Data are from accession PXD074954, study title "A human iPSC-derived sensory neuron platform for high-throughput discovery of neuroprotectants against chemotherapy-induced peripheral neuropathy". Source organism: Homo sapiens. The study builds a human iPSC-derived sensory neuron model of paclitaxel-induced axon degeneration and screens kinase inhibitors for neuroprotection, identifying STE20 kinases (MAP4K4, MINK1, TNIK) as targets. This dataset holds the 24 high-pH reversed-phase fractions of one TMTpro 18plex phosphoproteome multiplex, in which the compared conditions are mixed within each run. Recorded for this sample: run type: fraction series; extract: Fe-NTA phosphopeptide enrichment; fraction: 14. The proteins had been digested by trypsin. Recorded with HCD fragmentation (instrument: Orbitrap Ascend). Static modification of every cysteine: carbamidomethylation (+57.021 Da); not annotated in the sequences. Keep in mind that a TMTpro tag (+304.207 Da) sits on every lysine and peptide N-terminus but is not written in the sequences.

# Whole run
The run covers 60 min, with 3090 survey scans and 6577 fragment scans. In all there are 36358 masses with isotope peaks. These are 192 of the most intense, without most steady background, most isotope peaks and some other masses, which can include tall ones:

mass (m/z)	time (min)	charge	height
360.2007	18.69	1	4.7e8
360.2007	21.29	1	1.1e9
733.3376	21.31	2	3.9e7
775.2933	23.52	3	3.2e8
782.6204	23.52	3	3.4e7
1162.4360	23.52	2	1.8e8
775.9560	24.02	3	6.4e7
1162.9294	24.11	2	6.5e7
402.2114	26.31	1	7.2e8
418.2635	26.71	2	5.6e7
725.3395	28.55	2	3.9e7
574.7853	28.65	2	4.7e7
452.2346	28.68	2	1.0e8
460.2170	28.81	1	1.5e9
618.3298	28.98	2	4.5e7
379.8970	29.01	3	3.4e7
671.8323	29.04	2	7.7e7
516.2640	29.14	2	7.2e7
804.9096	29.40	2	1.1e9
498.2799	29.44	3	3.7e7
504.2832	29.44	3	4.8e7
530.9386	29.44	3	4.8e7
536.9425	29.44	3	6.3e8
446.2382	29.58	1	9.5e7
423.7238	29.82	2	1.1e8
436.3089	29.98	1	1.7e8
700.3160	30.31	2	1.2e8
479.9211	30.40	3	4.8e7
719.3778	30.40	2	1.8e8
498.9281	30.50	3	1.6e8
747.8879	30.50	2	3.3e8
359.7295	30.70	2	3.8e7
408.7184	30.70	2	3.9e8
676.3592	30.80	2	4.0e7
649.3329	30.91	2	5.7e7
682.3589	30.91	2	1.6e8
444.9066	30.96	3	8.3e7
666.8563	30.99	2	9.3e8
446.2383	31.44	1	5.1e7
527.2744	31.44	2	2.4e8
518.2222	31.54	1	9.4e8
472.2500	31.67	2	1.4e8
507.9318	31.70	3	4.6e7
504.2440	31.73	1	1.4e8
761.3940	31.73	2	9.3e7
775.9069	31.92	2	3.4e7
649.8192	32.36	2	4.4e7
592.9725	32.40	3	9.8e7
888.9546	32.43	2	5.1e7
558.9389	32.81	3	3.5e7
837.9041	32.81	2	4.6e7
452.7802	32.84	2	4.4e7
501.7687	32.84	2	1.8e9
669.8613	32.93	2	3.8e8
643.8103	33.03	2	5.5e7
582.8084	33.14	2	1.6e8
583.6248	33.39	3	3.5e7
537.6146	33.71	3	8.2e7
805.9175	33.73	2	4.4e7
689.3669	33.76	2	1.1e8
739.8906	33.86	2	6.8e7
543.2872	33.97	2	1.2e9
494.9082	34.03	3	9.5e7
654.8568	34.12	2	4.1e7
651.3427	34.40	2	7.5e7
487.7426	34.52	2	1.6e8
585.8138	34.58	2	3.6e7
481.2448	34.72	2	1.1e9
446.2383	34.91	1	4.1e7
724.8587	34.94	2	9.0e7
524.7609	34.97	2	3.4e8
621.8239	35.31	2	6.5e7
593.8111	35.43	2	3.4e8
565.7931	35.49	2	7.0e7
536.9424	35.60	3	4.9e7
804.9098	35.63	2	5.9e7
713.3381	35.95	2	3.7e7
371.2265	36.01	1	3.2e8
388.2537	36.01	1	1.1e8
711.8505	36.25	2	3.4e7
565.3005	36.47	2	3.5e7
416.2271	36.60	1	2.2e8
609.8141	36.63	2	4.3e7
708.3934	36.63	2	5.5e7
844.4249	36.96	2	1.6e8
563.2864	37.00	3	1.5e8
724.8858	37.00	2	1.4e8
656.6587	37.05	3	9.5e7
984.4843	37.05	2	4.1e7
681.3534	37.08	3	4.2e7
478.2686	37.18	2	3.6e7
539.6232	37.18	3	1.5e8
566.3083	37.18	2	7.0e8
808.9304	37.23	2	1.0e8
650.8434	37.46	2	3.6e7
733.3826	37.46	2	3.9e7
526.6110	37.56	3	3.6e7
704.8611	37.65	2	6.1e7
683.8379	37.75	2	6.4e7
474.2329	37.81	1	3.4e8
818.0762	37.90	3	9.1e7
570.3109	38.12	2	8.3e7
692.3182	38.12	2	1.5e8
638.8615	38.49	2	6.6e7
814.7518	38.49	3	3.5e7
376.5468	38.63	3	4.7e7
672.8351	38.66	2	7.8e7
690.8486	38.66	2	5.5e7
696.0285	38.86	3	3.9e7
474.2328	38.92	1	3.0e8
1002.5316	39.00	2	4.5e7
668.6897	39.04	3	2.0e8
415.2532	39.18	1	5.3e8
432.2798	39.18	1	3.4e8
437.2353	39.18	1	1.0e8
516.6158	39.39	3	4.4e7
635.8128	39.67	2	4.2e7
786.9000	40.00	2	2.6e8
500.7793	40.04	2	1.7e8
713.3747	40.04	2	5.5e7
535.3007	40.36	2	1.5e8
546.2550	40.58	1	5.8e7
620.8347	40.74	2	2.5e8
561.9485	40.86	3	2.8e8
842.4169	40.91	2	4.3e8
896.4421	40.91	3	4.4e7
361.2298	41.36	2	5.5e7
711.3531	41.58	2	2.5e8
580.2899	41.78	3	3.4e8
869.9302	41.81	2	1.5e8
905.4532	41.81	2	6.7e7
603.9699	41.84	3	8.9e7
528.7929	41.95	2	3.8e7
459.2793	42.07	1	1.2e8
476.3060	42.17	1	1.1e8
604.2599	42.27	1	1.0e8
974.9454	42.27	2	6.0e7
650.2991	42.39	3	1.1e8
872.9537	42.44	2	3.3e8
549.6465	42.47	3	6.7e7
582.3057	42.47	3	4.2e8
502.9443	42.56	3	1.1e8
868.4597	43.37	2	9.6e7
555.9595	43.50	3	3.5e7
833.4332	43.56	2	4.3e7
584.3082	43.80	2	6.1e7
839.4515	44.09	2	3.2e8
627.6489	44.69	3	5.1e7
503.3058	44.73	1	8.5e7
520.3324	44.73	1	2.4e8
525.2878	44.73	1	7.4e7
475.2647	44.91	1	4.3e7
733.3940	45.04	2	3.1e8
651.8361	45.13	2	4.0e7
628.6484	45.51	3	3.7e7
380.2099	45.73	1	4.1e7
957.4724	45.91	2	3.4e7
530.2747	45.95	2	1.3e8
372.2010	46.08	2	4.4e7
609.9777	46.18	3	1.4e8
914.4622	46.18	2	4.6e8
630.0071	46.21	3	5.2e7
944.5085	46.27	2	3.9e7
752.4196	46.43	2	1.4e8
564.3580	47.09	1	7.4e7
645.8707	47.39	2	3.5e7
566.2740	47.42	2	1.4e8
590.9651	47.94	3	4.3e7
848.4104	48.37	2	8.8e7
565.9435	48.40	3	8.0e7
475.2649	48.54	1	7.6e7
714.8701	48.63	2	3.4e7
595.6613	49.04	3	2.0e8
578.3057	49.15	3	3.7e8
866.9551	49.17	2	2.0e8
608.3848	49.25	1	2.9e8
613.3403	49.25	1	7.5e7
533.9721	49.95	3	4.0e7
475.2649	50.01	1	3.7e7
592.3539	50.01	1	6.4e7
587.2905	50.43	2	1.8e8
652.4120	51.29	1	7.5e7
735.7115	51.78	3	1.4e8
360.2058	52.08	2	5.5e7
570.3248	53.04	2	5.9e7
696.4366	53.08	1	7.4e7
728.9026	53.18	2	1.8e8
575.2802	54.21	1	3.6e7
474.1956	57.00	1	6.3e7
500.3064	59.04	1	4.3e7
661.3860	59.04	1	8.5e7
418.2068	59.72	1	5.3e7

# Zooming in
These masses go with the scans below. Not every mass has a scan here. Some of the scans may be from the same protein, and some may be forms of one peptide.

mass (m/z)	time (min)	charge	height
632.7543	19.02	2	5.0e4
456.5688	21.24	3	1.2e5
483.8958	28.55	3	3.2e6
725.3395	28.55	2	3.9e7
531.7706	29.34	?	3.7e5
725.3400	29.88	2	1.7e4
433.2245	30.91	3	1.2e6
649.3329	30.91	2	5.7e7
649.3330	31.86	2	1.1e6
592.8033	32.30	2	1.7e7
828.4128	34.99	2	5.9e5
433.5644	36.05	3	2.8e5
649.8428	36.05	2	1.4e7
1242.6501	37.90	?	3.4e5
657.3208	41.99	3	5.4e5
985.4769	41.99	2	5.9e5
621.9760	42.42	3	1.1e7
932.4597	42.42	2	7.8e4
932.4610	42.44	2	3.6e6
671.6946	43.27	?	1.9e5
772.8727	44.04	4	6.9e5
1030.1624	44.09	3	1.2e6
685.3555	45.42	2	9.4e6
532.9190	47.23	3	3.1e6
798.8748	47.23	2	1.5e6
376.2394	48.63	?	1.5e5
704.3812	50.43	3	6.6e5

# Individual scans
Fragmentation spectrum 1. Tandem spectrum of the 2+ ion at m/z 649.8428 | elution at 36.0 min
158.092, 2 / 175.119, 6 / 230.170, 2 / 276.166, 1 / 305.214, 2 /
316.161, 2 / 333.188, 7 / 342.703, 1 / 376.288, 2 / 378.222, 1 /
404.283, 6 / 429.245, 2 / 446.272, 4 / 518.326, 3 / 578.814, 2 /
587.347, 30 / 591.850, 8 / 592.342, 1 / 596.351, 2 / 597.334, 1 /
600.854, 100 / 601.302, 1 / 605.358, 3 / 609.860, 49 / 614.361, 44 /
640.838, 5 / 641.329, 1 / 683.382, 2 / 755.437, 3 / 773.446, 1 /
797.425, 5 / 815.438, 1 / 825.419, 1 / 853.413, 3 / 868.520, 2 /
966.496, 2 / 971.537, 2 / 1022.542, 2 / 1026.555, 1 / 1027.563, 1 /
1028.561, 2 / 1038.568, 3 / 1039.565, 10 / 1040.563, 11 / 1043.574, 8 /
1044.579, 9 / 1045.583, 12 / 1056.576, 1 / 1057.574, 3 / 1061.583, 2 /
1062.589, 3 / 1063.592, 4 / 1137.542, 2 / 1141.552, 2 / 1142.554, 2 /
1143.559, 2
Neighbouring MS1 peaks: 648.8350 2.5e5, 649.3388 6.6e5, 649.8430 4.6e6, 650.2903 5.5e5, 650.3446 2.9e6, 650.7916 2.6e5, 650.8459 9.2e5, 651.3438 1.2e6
Candidate peptides:
- VNS[Phospho]PALGTR: 0.99
From: Zinc finger protein 34 (ZNF34, Q8IZ26)
Ion assignments: 158.092 = y_1-NH3, 175.119 = y_1, 276.166 = y_2, 305.214 = intact tag, 316.161 = y_3-NH3, 333.188 = y_3, 376.288 = a_1, 404.283 = b_1, 429.245 = y_4-NH3, 446.272 = y_4, 518.326 = b_2, 587.347 = b_3-H3PO4, 596.351 = y_6-H2O, 597.334 = y_6-NH3, 600.854 = p-H3PO4++, 614.361 = y_6, 640.838 = p-H2O++, 641.329 = p-NH3++, 683.382 = y_7-H3PO4, 755.437 = b_5-H3PO4, 797.425 = y_8-H3PO4, 825.419 = a_5, 853.413 = b_5, 868.520 = b_6-H3PO4, 966.496 = b_6

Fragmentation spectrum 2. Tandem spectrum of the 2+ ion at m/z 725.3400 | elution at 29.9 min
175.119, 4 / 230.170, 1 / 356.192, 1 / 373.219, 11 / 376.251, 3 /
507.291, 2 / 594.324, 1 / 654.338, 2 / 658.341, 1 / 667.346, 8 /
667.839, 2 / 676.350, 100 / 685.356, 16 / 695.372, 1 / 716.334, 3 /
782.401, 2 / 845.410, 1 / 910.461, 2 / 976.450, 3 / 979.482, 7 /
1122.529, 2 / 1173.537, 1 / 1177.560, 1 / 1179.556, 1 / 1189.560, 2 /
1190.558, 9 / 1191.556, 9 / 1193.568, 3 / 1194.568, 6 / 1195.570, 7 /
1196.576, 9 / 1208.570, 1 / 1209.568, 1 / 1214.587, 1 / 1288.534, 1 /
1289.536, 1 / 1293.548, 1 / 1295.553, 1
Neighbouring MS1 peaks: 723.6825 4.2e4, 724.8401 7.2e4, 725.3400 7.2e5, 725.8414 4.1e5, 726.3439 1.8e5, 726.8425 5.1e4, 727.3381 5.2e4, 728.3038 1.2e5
Candidate peptides:
- AMSTSQS[Phospho]PTR: 0.99
From: Zinc finger protein with KRAB and SCAN domains 8 (ZKSCAN8, Q15776)
Ion assignments: 175.119 = y_1, 356.192 = y_3-NH3, 373.219 = y_3, 376.251 = b_1, 507.291 = b_2, 594.324 = b_3, 676.350 = p-H3PO4++, 695.372 = b_4, 716.334 = p-H2O++, 782.401 = b_5, 845.410 = y_8-H3PO4, 910.461 = b_6, 976.450 = y_9-H3PO4, 979.482 = b_7-H3PO4

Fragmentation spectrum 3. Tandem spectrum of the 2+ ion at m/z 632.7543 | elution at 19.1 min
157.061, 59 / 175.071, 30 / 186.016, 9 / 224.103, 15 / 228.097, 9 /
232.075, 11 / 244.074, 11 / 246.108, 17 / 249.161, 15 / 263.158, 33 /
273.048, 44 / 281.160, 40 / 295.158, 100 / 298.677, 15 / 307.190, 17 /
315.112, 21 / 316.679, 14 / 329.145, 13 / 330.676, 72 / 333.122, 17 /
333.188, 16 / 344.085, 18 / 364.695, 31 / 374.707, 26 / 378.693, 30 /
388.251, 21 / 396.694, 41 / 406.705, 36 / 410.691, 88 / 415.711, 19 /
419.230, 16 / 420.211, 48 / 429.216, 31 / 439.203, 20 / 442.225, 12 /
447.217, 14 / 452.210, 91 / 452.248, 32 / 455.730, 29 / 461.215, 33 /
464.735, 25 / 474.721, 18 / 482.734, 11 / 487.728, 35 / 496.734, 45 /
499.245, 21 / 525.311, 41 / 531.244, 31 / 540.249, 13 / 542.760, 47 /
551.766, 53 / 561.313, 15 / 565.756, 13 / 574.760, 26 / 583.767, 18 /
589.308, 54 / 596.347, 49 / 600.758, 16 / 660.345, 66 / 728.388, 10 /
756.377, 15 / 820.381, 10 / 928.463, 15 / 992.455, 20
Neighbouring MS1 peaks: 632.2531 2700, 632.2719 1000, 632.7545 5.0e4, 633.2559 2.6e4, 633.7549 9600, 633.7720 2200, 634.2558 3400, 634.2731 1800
Candidate peptides:
- M[Oxidation]HACTASS[Phospho]: 0.65
- M[Oxidation]HACTAS[Phospho]S: 0.35
From: Serine/threonine-protein kinase Nek7 (NEK7, Q8TDX7)
Ion assignments for the first candidate: 175.071 = y_2-H3PO4, 186.016 = y_1, 246.108 = y_3-H3PO4, 273.048 = y_2, 315.112 = ACT-H2O internal, 333.122 = ACT internal, 344.085 = y_3, 410.691 = b_4++, 452.210 = b_5-H2O++, 452.248 = b_1, 461.215 = b_5++, 487.728 = b_6-H2O++, 496.734 = b_6++, 525.311 = b_2-CH4SO, 531.244 = b_7-H2O++, 540.249 = b_7++, 561.313 = a_2, 583.767 = p-H3PO4++, 589.308 = b_2, 596.347 = b_3-CH4SO, 600.758 = p-CH4SO++, 660.345 = b_3, 756.377 = b_4-CH4SO, 820.381 = b_4, 928.463 = b_6-CH4SO, 992.455 = b_6

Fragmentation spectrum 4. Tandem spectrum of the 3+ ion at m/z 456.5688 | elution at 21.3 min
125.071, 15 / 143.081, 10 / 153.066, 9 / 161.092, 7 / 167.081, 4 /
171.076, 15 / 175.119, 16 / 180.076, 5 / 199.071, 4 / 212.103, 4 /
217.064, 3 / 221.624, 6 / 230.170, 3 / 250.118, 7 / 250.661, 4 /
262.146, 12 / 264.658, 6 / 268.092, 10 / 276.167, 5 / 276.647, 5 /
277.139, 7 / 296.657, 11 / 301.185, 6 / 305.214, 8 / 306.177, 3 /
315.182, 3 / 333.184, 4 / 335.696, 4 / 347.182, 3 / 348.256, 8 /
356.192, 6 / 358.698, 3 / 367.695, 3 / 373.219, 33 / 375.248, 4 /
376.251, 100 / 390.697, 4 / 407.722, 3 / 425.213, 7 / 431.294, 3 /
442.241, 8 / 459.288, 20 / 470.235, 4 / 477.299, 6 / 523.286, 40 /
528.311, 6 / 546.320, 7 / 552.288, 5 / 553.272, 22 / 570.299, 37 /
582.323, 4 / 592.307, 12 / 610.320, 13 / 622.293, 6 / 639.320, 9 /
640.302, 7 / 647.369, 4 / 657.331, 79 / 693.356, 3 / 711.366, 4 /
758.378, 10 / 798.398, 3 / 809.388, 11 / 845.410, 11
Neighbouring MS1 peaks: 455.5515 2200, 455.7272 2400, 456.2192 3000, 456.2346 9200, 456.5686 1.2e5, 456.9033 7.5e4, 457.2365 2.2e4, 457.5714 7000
Against scan 2, the neutral mass is about 81.98 Da lighter. The peaks in common include that scan's b_1, y_1 and y_3.
Candidate peptides:
- AM[Oxidation]STSQS[Dehydrated]PTR: 0.90
From: Zinc finger protein with KRAB and SCAN domains 8 (ZKSCAN8, Q15776)
Ion assignments: 167.081 = S[Dehydrated]P internal, 175.119 = y_1, 221.624 = y_4++, 276.167 = y_2, 276.647 = y_5-H2O++, 277.139 = y_5-NH3++, 305.214 = intact tag, 348.256 = a_1, 356.192 = y_3-NH3, 373.219 = y_3, 376.251 = b_1, 425.213 = y_4-NH3, 442.241 = y_4, 459.288 = b_2-CH4SO, 523.286 = b_2, 546.320 = b_3-CH4SO, 552.288 = y_5-H2O, 553.272 = y_5-NH3, 570.299 = y_5, 582.323 = a_3, 592.307 = b_3-H2O, 610.320 = b_3, 639.320 = y_6-H2O, 640.302 = y_6-NH3, 647.369 = b_4-CH4SO, 657.331 = y_6, 693.356 = b_4-H2O, 711.366 = b_4, 758.378 = y_7, 798.398 = b_5, 845.410 = y_8

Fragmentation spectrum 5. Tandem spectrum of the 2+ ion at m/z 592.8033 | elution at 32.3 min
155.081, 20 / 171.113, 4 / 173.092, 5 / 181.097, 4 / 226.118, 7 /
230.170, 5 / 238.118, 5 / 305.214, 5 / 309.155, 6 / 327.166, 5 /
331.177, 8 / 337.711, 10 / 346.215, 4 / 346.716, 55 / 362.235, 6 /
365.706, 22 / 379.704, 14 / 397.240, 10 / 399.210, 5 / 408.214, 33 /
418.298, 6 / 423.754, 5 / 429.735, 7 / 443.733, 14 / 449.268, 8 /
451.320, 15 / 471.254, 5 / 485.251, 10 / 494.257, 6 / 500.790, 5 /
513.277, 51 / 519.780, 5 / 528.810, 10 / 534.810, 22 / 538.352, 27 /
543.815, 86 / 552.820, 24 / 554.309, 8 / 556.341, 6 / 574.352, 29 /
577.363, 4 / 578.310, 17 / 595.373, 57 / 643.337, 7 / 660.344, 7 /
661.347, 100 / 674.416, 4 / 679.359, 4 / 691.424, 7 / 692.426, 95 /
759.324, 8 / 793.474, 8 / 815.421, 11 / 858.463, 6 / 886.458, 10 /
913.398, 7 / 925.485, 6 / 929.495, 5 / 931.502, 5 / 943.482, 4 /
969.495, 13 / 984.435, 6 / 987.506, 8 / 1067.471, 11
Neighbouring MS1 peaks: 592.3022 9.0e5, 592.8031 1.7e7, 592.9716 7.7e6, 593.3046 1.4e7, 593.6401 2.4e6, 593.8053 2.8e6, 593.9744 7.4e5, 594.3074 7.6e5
Candidate peptides:
- LSS[Phospho]PGPSR: 0.80
- LS[Phospho]SPGPSR: 0.10
From: Thioredoxin reductase 3 (TXNRD3, Q86VQ6)
Ion assignments for the first candidate: 305.214 = intact tag, 418.298 = b_1, 513.277 = y_5, 543.815 = p-H3PO4++, 574.352 = b_3-H3PO4

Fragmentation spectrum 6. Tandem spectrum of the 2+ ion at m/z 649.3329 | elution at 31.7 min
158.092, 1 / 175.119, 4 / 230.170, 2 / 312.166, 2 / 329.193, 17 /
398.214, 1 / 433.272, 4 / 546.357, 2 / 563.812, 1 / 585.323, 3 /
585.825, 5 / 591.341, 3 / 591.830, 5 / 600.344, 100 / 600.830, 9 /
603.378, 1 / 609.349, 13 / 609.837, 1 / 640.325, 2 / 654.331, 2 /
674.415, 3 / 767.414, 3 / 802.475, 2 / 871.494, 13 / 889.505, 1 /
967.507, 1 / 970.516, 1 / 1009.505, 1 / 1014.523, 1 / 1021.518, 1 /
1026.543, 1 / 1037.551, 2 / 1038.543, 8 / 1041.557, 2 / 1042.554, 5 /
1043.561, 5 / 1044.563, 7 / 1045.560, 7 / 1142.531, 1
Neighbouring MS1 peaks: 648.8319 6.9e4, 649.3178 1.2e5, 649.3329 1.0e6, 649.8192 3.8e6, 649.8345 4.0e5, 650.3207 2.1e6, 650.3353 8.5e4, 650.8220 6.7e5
Candidate peptides:
- QLGAQS[Phospho]PGR: 0.99
From: Microtubule-associated protein 1B (MAP1B, P46821) (or a close relative)
Ion assignments: 158.092 = y_1-NH3, 175.119 = y_1, 312.166 = y_3-NH3, 329.193 = y_3, 398.214 = y_4-H3PO4, 433.272 = b_1, 546.357 = b_2, 600.344 = p-H3PO4++, 603.378 = b_3, 640.325 = p-H2O++, 654.331 = y_7-H3PO4, 674.415 = b_4, 767.414 = y_8-H3PO4, 802.475 = b_5, 871.494 = b_6-H3PO4

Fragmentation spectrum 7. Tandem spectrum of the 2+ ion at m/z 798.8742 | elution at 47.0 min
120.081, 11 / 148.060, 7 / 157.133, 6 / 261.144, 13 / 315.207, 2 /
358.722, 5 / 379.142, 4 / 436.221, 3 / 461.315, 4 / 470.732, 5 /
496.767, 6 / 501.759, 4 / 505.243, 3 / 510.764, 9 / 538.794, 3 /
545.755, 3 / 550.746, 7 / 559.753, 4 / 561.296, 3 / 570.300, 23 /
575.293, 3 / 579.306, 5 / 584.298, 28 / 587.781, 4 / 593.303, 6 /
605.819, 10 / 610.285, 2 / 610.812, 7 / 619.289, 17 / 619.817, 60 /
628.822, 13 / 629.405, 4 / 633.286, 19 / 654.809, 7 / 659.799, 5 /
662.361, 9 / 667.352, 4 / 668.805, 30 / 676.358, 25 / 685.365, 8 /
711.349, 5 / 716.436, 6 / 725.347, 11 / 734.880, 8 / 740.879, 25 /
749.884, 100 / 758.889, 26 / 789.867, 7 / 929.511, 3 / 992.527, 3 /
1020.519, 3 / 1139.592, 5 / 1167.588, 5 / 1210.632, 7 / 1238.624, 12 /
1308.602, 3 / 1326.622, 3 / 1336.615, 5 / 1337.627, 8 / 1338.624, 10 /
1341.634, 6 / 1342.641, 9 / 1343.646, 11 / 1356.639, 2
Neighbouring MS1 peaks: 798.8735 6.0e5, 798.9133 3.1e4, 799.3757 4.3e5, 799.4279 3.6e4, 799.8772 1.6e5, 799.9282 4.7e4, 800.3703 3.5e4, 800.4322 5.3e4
Candidate peptides:
- RVS[Phospho]SGSCFALE: 0.90
- RVSS[Phospho]GSCFALE: 0.10
From: Mitochondrial carrier homolog 1 (MTCH1, Q9NZJ7)
Ion assignments for the first candidate: 120.081 = imm F, 148.060 = y_1, 261.144 = y_2, 379.142 = CFA internal, 436.221 = b_5++, 461.315 = b_1, 470.732 = b_6-H2O++, 510.764 = b_7-H3PO4++, 550.746 = b_7-H2O++, 559.753 = b_7++, 584.298 = b_8-H3PO4++, 619.817 = b_9-H3PO4++, 629.405 = b_3-H3PO4, 633.286 = b_8++, 659.799 = b_9-H2O++, 668.805 = b_9++, 676.358 = b_10-H3PO4++, 716.436 = b_4-H3PO4, 725.347 = b_10++, 749.884 = p-H3PO4++, 789.867 = p-H2O++, 1020.519 = b_7-H3PO4, 1167.588 = b_8-H3PO4, 1238.624 = b_9-H3PO4

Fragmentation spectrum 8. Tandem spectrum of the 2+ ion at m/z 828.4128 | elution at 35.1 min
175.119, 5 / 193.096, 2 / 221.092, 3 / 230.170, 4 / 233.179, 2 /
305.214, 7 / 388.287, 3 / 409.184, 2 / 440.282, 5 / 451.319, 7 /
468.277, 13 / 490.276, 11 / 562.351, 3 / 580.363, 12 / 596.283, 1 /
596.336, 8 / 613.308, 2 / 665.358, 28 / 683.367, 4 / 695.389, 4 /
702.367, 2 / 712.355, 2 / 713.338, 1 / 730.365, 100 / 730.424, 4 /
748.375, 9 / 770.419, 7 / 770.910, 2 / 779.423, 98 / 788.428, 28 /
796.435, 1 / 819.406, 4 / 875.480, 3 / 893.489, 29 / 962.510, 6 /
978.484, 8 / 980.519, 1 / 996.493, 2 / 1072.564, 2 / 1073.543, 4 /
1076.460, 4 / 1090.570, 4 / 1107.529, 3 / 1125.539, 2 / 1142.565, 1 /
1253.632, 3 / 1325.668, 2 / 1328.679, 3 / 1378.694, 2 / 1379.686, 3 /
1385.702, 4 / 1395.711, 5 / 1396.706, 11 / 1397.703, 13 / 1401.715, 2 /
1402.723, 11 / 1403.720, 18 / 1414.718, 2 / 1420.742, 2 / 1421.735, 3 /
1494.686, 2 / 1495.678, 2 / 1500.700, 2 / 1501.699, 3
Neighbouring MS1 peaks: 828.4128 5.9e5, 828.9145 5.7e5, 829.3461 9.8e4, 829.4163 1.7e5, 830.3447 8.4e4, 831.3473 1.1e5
Candidate peptides:
- YQS[Phospho]PTDEK: 0.99
From: Microtubule-associated protein 1B (MAP1B, P46821)
Ion assignments: 305.214 = intact tag, 440.282 = a_1, 451.319 = y_1, 468.277 = b_1, 562.351 = y_2-H2O, 580.363 = y_2, 596.336 = b_2, 665.358 = b_3-H3PO4, 695.389 = y_3, 779.423 = p-H3PO4++, 796.435 = y_4, 819.406 = p-H2O++, 875.480 = y_5-H2O, 893.489 = y_5, 962.510 = y_6-H3PO4, 978.484 = b_6-H3PO4, 1076.460 = b_6, 1090.570 = y_7-H3PO4, 1107.529 = b_7-H3PO4

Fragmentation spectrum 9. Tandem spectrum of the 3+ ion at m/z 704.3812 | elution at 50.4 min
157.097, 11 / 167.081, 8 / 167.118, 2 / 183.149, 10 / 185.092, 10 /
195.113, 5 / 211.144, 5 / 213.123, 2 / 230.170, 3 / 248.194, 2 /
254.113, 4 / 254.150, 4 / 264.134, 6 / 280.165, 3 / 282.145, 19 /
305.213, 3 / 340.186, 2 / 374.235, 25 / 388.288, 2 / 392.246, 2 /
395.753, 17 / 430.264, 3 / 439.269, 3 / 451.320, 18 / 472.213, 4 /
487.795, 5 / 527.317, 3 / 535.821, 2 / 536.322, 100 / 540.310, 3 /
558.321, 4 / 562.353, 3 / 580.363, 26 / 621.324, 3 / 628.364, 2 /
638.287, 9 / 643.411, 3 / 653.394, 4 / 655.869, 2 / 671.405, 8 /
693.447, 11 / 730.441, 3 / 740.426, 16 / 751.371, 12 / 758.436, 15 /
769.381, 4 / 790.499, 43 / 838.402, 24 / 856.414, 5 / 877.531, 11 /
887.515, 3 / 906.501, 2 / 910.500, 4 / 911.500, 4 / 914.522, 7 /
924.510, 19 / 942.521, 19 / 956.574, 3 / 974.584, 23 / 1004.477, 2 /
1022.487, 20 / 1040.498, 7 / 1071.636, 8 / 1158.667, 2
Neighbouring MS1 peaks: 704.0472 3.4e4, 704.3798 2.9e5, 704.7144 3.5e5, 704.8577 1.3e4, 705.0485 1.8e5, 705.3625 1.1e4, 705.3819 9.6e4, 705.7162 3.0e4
Candidate peptides:
- S[Phospho]PSLSPSPPSPLEK: 0.98
From: Microtubule-associated protein 1B (MAP1B, P46821)
Ion assignments: 157.097 = PS-CO internal, 167.081 = PS-H2O internal, 167.118 = PP-CO internal, 183.149 = PL-CO internal, 185.092 = PS internal, 195.113 = PP internal, 211.144 = PL internal, 264.134 = PSP-H2O internal, 282.145 = PSP internal, 305.213 = intact tag, 340.186 = PLE internal, 395.753 = y_4++, 430.264 = y_5-H2O++, 439.269 = y_5++, 451.320 = y_1, 472.213 = b_1, 487.795 = y_6++, 527.317 = y_7-H2O++, 536.322 = y_7++, 558.321 = b_3-H3PO4, 562.353 = y_2-H2O, 580.363 = y_2, 621.324 = PPSPLE internal, 628.364 = y_9++, 638.287 = b_3-H2O, 671.405 = b_4-H3PO4, 693.447 = y_3, 751.371 = b_4-H2O, 758.436 = b_5-H3PO4, 769.381 = b_4, 790.499 = y_4, 838.402 = b_5-H2O, 856.414 = b_5, 877.531 = y_5, 942.521 = b_7-H3PO4, 956.574 = y_6-H2O, 974.584 = y_6, 1022.487 = b_7-H2O, 1040.498 = b_7, 1071.636 = y_7, 1158.667 = y_8

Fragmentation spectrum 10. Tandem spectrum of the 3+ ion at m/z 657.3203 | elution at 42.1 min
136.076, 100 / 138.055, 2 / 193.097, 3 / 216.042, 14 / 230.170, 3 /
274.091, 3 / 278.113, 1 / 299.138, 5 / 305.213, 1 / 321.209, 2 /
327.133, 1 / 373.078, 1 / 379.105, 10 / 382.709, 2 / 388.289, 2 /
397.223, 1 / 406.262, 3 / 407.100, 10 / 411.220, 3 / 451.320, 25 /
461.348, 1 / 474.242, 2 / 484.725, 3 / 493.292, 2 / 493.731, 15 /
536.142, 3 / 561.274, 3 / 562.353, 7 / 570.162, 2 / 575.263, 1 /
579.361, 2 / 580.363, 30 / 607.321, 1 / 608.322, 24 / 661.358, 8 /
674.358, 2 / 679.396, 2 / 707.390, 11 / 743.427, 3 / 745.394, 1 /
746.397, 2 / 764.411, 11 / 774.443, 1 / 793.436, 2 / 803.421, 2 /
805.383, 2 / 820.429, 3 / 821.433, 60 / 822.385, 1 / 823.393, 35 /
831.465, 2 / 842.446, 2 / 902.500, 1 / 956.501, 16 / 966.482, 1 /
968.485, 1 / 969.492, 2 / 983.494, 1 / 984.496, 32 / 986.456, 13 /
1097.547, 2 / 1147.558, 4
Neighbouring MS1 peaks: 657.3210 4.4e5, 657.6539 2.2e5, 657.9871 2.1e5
Candidate peptides:
- TSDVGGYYY[Phospho]EK: 0.99
From: Microtubule-associated protein 1B (MAP1B, P46821)
Ion assignments: 136.076 = imm Y, 216.042 = imm Y(ph), 278.113 = GGY internal, 299.138 = YY-CO internal, 305.213 = intact tag, 327.133 = YY internal, 373.078 = Y[Phospho]E internal, 379.105 = YY[Phospho]-CO internal, 406.262 = b_1, 407.100 = YY[Phospho] internal, 451.320 = y_1, 484.725 = y_4-H2O++, 493.292 = b_2, 493.731 = y_4++, 536.142 = YY[Phospho]E internal, 562.353 = y_2-H2O, 570.162 = YYY[Phospho] internal, 575.263 = y_5++, 580.363 = y_2, 608.322 = b_3, 679.396 = a_4, 707.390 = b_4, 746.397 = b_5-H2O, 764.411 = b_5, 793.436 = a_6, 803.421 = b_6-H2O, 805.383 = y_3-H2O, 821.433 = b_6, 823.393 = y_3, 956.501 = a_7, 966.482 = b_7-H2O, 984.496 = b_7, 986.456 = y_4, 1147.558 = b_8

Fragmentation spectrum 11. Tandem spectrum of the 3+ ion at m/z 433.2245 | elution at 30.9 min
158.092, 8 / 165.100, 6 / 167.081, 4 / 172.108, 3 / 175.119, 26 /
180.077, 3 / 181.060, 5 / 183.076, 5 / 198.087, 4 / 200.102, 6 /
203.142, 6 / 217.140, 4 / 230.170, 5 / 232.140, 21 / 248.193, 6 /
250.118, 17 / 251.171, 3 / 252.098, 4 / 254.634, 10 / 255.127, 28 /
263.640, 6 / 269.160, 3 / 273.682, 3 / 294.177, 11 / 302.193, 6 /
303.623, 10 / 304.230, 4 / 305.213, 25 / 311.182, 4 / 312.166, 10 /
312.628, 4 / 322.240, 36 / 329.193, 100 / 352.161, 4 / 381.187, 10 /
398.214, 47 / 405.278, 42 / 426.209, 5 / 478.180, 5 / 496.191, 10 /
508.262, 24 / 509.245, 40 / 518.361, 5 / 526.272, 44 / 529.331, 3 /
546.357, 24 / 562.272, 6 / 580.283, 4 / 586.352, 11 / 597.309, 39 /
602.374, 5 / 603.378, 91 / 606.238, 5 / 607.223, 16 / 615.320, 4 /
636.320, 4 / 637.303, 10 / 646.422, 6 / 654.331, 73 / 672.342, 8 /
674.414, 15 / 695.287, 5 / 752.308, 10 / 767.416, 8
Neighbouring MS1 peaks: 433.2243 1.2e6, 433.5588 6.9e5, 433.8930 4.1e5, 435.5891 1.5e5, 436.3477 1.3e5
Same neutral mass as scan 6, in a different charge state. Recurring here: that scan's b_2, b_3, b_4, y_1 and y_3.
Candidate peptides:
- QLGAQS[Phospho]PGR: 0.99
From: Microtubule-associated protein 1B (MAP1B, P46821) (or a close relative)
Ion assignments: 158.092 = y_1-NH3, 165.100 = y_3++, 172.108 = AQ-CO internal, 175.119 = y_1, 200.102 = AQ internal, 232.140 = y_2, 263.640 = y_5-H3PO4++, 303.623 = y_5-H2O++, 305.213 = intact tag, 311.182 = y_3-H2O, 312.166 = y_3-NH3, 312.628 = y_5++, 329.193 = y_3, 398.214 = y_4-H3PO4, 405.278 = a_1, 478.180 = y_4-H2O, 496.191 = y_4, 518.361 = a_2, 526.272 = y_5-H3PO4, 529.331 = b_2-NH3, 546.357 = b_2, 586.352 = b_3-NH3, 597.309 = y_6-H3PO4, 603.378 = b_3, 606.238 = y_5-H2O, 607.223 = y_5-NH3, 646.422 = a_4, 654.331 = y_7-H3PO4, 674.414 = b_4, 695.287 = y_6, 752.308 = y_7, 767.416 = y_8-H3PO4

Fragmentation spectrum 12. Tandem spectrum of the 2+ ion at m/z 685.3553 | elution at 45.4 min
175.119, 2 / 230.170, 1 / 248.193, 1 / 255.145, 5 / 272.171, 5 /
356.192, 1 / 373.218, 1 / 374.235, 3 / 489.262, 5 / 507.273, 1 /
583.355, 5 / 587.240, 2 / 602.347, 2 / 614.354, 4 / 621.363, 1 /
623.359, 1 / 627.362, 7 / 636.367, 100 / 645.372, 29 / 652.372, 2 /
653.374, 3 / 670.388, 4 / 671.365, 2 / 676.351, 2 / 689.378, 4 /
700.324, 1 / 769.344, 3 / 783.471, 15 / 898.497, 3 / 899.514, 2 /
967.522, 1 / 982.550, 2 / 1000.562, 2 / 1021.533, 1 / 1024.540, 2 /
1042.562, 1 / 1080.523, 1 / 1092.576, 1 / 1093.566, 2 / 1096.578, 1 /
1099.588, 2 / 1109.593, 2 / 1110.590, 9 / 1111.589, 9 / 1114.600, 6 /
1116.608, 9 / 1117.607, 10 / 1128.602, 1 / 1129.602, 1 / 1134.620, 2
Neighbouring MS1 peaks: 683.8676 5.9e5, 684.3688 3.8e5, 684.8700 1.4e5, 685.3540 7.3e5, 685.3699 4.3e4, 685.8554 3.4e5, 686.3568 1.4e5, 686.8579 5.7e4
Candidate peptides:
- S[Phospho]DISPLTPR: 0.99
From: Microtubule-associated protein 1B (MAP1B, P46821)
Ion assignments: 175.119 = y_1, 255.145 = y_2-NH3, 272.171 = y_2, 356.192 = y_3-NH3, 373.218 = y_3, 489.262 = b_2-H3PO4, 583.355 = y_5, 587.240 = b_2, 602.347 = b_3-H3PO4, 636.367 = p-H3PO4++, 652.372 = y_6-H2O, 670.388 = y_6, 676.351 = p-H2O++, 689.378 = b_4-H3PO4, 700.324 = b_3, 769.344 = b_4-H2O, 783.471 = y_7, 898.497 = y_8, 899.514 = b_6-H3PO4, 1000.562 = b_7-H3PO4, 1080.523 = b_7-H2O

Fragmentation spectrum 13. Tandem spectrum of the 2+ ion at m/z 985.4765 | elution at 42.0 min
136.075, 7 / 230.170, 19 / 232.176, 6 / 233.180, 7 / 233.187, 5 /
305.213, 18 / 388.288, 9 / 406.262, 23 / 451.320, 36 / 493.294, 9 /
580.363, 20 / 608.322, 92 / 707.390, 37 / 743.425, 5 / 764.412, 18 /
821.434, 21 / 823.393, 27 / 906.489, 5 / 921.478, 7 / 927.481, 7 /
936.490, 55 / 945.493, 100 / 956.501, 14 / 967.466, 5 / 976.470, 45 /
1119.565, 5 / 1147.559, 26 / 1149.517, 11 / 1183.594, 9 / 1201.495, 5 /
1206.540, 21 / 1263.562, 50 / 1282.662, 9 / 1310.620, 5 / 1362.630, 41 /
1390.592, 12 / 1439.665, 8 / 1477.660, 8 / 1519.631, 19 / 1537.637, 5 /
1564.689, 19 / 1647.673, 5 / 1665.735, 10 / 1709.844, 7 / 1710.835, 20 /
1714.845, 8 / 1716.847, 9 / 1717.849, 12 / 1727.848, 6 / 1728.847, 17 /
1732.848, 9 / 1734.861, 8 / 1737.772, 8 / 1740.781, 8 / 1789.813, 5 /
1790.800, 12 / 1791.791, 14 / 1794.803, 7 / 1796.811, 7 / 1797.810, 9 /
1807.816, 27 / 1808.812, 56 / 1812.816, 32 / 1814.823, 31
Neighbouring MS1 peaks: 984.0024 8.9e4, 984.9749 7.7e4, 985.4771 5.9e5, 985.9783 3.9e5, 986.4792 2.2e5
Same neutral mass as scan 10, in a different charge state and at about the same time. The peaks in common include that scan's b_3, b_4, b_5, b_6, b_8, y_1, y_2 and y_3.
Candidate peptides:
- TSDVGGYYY[Phospho]EK: 0.98
From: Microtubule-associated protein 1B (MAP1B, P46821)
Ion assignments: 136.075 = imm Y, 305.213 = intact tag, 406.262 = b_1, 451.320 = y_1, 493.294 = b_2, 580.363 = y_2, 608.322 = b_3, 707.390 = b_4, 764.412 = b_5, 821.434 = b_6, 823.393 = y_3, 936.490 = p-H3PO4++, 976.470 = p-H2O++, 1119.565 = a_8, 1147.559 = b_8, 1149.517 = y_5, 1206.540 = y_6, 1263.562 = y_7, 1362.630 = y_8, 1390.592 = b_9, 1477.660 = y_9, 1519.631 = b_10, 1564.689 = y_10

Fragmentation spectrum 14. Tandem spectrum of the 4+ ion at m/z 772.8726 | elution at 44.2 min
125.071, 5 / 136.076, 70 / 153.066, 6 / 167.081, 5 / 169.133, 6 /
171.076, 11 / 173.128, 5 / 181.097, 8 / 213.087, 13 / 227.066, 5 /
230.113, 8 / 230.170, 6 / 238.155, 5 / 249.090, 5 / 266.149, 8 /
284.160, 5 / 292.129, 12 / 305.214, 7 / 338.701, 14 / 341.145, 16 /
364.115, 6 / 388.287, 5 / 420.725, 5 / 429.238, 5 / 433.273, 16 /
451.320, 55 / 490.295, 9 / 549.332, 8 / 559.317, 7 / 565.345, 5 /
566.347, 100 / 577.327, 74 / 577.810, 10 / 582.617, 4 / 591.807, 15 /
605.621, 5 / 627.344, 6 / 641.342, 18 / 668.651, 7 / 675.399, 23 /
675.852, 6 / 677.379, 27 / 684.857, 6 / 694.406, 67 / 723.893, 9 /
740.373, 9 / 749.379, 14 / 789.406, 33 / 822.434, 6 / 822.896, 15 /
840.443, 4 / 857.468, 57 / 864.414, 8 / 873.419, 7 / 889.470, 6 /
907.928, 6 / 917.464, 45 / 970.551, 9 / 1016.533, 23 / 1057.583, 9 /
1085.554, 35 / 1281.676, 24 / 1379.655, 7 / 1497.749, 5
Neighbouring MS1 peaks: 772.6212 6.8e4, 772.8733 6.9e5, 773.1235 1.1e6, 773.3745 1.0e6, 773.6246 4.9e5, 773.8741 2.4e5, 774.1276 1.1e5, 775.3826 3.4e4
Candidate peptides:
- QGSPDQVS[Phospho]PVSEM[Oxidation]TSTSLYQDK: 0.99
From: Microtubule-associated protein 1B (MAP1B, P46821)
Ion assignments: 136.076 = imm Y, 213.087 = PD internal, 249.090 = M[Oxidation]T internal, 266.149 = PVS-H2O internal, 284.160 = PVS internal, 292.129 = YQ internal, 305.214 = intact tag, 338.701 = y_3-H2O++, 341.145 = PDQ internal, 364.115 = SEM[Oxidation] internal, 420.725 = y_4-NH3++, 429.238 = y_4++, 433.273 = b_1, 451.320 = y_1, 490.295 = b_2, 549.332 = a_3, 559.317 = b_3-H2O, 566.347 = y_2, 577.327 = b_3, 677.379 = y_3-NH3, 694.406 = y_3, 789.406 = b_5, 840.443 = y_4-NH3, 857.468 = y_4, 889.470 = a_6, 917.464 = b_6, 970.551 = y_5, 1016.533 = b_7, 1057.583 = y_6, 1085.554 = b_8-H3PO4, 1281.676 = b_10-H3PO4, 1379.655 = b_10, 1497.749 = b_12-H3PO4

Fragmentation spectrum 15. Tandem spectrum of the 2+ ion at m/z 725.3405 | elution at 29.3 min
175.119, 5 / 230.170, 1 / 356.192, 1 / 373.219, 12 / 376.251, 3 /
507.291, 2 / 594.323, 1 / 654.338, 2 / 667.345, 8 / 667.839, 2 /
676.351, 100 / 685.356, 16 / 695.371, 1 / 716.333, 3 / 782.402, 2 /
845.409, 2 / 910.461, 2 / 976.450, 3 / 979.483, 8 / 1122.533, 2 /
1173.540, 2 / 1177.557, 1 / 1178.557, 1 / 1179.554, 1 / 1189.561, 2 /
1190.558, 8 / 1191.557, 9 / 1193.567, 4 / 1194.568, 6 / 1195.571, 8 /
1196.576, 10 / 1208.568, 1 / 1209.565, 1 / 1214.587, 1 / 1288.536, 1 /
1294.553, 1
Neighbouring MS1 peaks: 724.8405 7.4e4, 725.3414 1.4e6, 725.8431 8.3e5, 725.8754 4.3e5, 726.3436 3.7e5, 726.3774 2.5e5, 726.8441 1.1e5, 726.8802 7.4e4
The same precursor as scan 2. Recurring here: scan 2's b_1, b_2, b_3, b_4, b_5, b_6, y_1 and y_3.
Candidate peptides:
- AMSTSQS[Phospho]PTR: 0.99
From: Zinc finger protein with KRAB and SCAN domains 8 (ZKSCAN8, Q15776)
Ion assignments: 175.119 = y_1, 356.192 = y_3-NH3, 373.219 = y_3, 376.251 = b_1, 507.291 = b_2, 594.323 = b_3, 676.351 = p-H3PO4++, 695.371 = b_4, 716.333 = p-H2O++, 782.402 = b_5, 845.409 = y_8-H3PO4, 910.461 = b_6, 976.450 = y_9-H3PO4, 979.483 = b_7-H3PO4

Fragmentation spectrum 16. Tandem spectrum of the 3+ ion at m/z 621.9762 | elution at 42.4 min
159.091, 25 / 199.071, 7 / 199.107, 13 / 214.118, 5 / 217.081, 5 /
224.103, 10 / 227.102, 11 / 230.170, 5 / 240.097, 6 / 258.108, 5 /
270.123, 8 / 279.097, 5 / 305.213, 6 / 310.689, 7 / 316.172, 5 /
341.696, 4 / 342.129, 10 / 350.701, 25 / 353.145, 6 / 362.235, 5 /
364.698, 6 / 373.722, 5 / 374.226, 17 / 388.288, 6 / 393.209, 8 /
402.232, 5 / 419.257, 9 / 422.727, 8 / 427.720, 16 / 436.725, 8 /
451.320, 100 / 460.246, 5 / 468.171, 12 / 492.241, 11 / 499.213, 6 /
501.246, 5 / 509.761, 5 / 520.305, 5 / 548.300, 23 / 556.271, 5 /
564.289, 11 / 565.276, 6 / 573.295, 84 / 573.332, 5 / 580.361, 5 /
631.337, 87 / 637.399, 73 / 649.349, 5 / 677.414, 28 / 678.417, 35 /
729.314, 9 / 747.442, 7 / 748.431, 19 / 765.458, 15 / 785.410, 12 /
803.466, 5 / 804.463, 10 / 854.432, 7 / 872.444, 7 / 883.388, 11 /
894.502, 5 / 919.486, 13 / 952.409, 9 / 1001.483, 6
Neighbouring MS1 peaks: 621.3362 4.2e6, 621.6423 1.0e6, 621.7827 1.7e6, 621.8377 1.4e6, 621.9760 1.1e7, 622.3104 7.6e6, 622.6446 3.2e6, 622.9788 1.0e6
Candidate peptides:
- GGET[Phospho]PGSEQWK: 0.99
From: C-Jun-amino-terminal kinase-interacting protein 4 (SPAG9, O60271)
Ion assignments: 159.091 = imm W, 199.071 = SE-H2O internal, 217.081 = SE internal, 240.097 = EQ-H2O internal, 258.108 = EQ internal, 305.213 = intact tag, 310.689 = y_2-NH3++, 362.235 = b_1, 419.257 = b_2, 451.320 = y_1, 499.213 = PGSEQ internal, 520.305 = a_3, 548.300 = b_3, 631.337 = b_4-H3PO4, 637.399 = y_2, 729.314 = b_4, 747.442 = y_3-H2O, 748.431 = y_3-NH3, 765.458 = y_3, 785.410 = b_6-H3PO4, 872.444 = b_7-H3PO4, 883.388 = b_6, 894.502 = y_4, 952.409 = b_7-H2O, 1001.483 = b_8-H3PO4

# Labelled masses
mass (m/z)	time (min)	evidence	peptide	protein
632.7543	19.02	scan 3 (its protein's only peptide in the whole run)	M[Oxidation]HACTASS[Phospho] (site uncertain)	NEK7 (rests on one peptide)
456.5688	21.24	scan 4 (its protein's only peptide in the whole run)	AM[Oxidation]STSQS[Dehydrated]PTR	ZKSCAN8 (rests on one peptide)
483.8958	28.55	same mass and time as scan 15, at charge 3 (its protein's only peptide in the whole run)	AMSTSQS[Phospho]PTR	ZKSCAN8 (rests on one peptide)
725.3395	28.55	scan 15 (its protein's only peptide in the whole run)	AMSTSQS[Phospho]PTR	ZKSCAN8 (rests on one peptide)
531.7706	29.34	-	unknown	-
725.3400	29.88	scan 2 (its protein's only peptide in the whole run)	AMSTSQS[Phospho]PTR	ZKSCAN8 (rests on one peptide)
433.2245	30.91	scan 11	QLGAQS[Phospho]PGR	MAP1B (or a close relative)
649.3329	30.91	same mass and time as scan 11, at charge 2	QLGAQS[Phospho]PGR	MAP1B (or a close relative)
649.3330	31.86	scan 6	QLGAQS[Phospho]PGR	MAP1B (or a close relative)
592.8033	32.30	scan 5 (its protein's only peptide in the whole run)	LSS[Phospho]PGPSR (site uncertain)	TXNRD3 (rests on one peptide)
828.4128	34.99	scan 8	YQS[Phospho]PTDEK	MAP1B
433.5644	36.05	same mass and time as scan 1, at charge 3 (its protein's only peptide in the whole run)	VNS[Phospho]PALGTR	ZNF34 (rests on one peptide)
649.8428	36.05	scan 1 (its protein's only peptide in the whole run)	VNS[Phospho]PALGTR	ZNF34 (rests on one peptide)
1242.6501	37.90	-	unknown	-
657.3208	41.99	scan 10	TSDVGGYYY[Phospho]EK	MAP1B
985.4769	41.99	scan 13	TSDVGGYYY[Phospho]EK	MAP1B
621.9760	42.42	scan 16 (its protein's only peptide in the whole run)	GGET[Phospho]PGSEQWK	SPAG9 (rests on one peptide)
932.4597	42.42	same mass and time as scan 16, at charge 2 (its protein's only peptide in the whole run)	GGET[Phospho]PGSEQWK	SPAG9 (rests on one peptide)
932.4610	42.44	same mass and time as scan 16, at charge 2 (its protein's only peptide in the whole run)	GGET[Phospho]PGSEQWK	SPAG9 (rests on one peptide)
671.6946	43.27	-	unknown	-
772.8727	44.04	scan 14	QGSPDQVS[Phospho]PVSEM[Oxidation]TSTSLYQDK	MAP1B
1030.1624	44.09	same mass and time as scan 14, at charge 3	QGSPDQVS[Phospho]PVSEM[Oxidation]TSTSLYQDK	MAP1B
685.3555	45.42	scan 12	S[Phospho]DISPLTPR	MAP1B
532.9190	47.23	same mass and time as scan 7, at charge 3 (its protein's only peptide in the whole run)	RVS[Phospho]SGSCFALE (site uncertain)	MTCH1 (rests on one peptide)
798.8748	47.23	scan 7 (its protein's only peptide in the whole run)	RVS[Phospho]SGSCFALE (site uncertain)	MTCH1 (rests on one peptide)
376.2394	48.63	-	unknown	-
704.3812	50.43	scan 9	S[Phospho]PSLSPSPPSPLEK	MAP1B

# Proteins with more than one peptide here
- Scans 6, 8, 9, 10, 11, 12, 13 and 14: 6 peptides of Microtubule-associated protein 1B (MAP1B, P46821). These scans cover residues 1071-1079, 1256-1269, 1337-1344, 1436-1457, 1782-1790 and 1898-1908 of its 2468 residues. 1 of the peptides could also come from a close relative.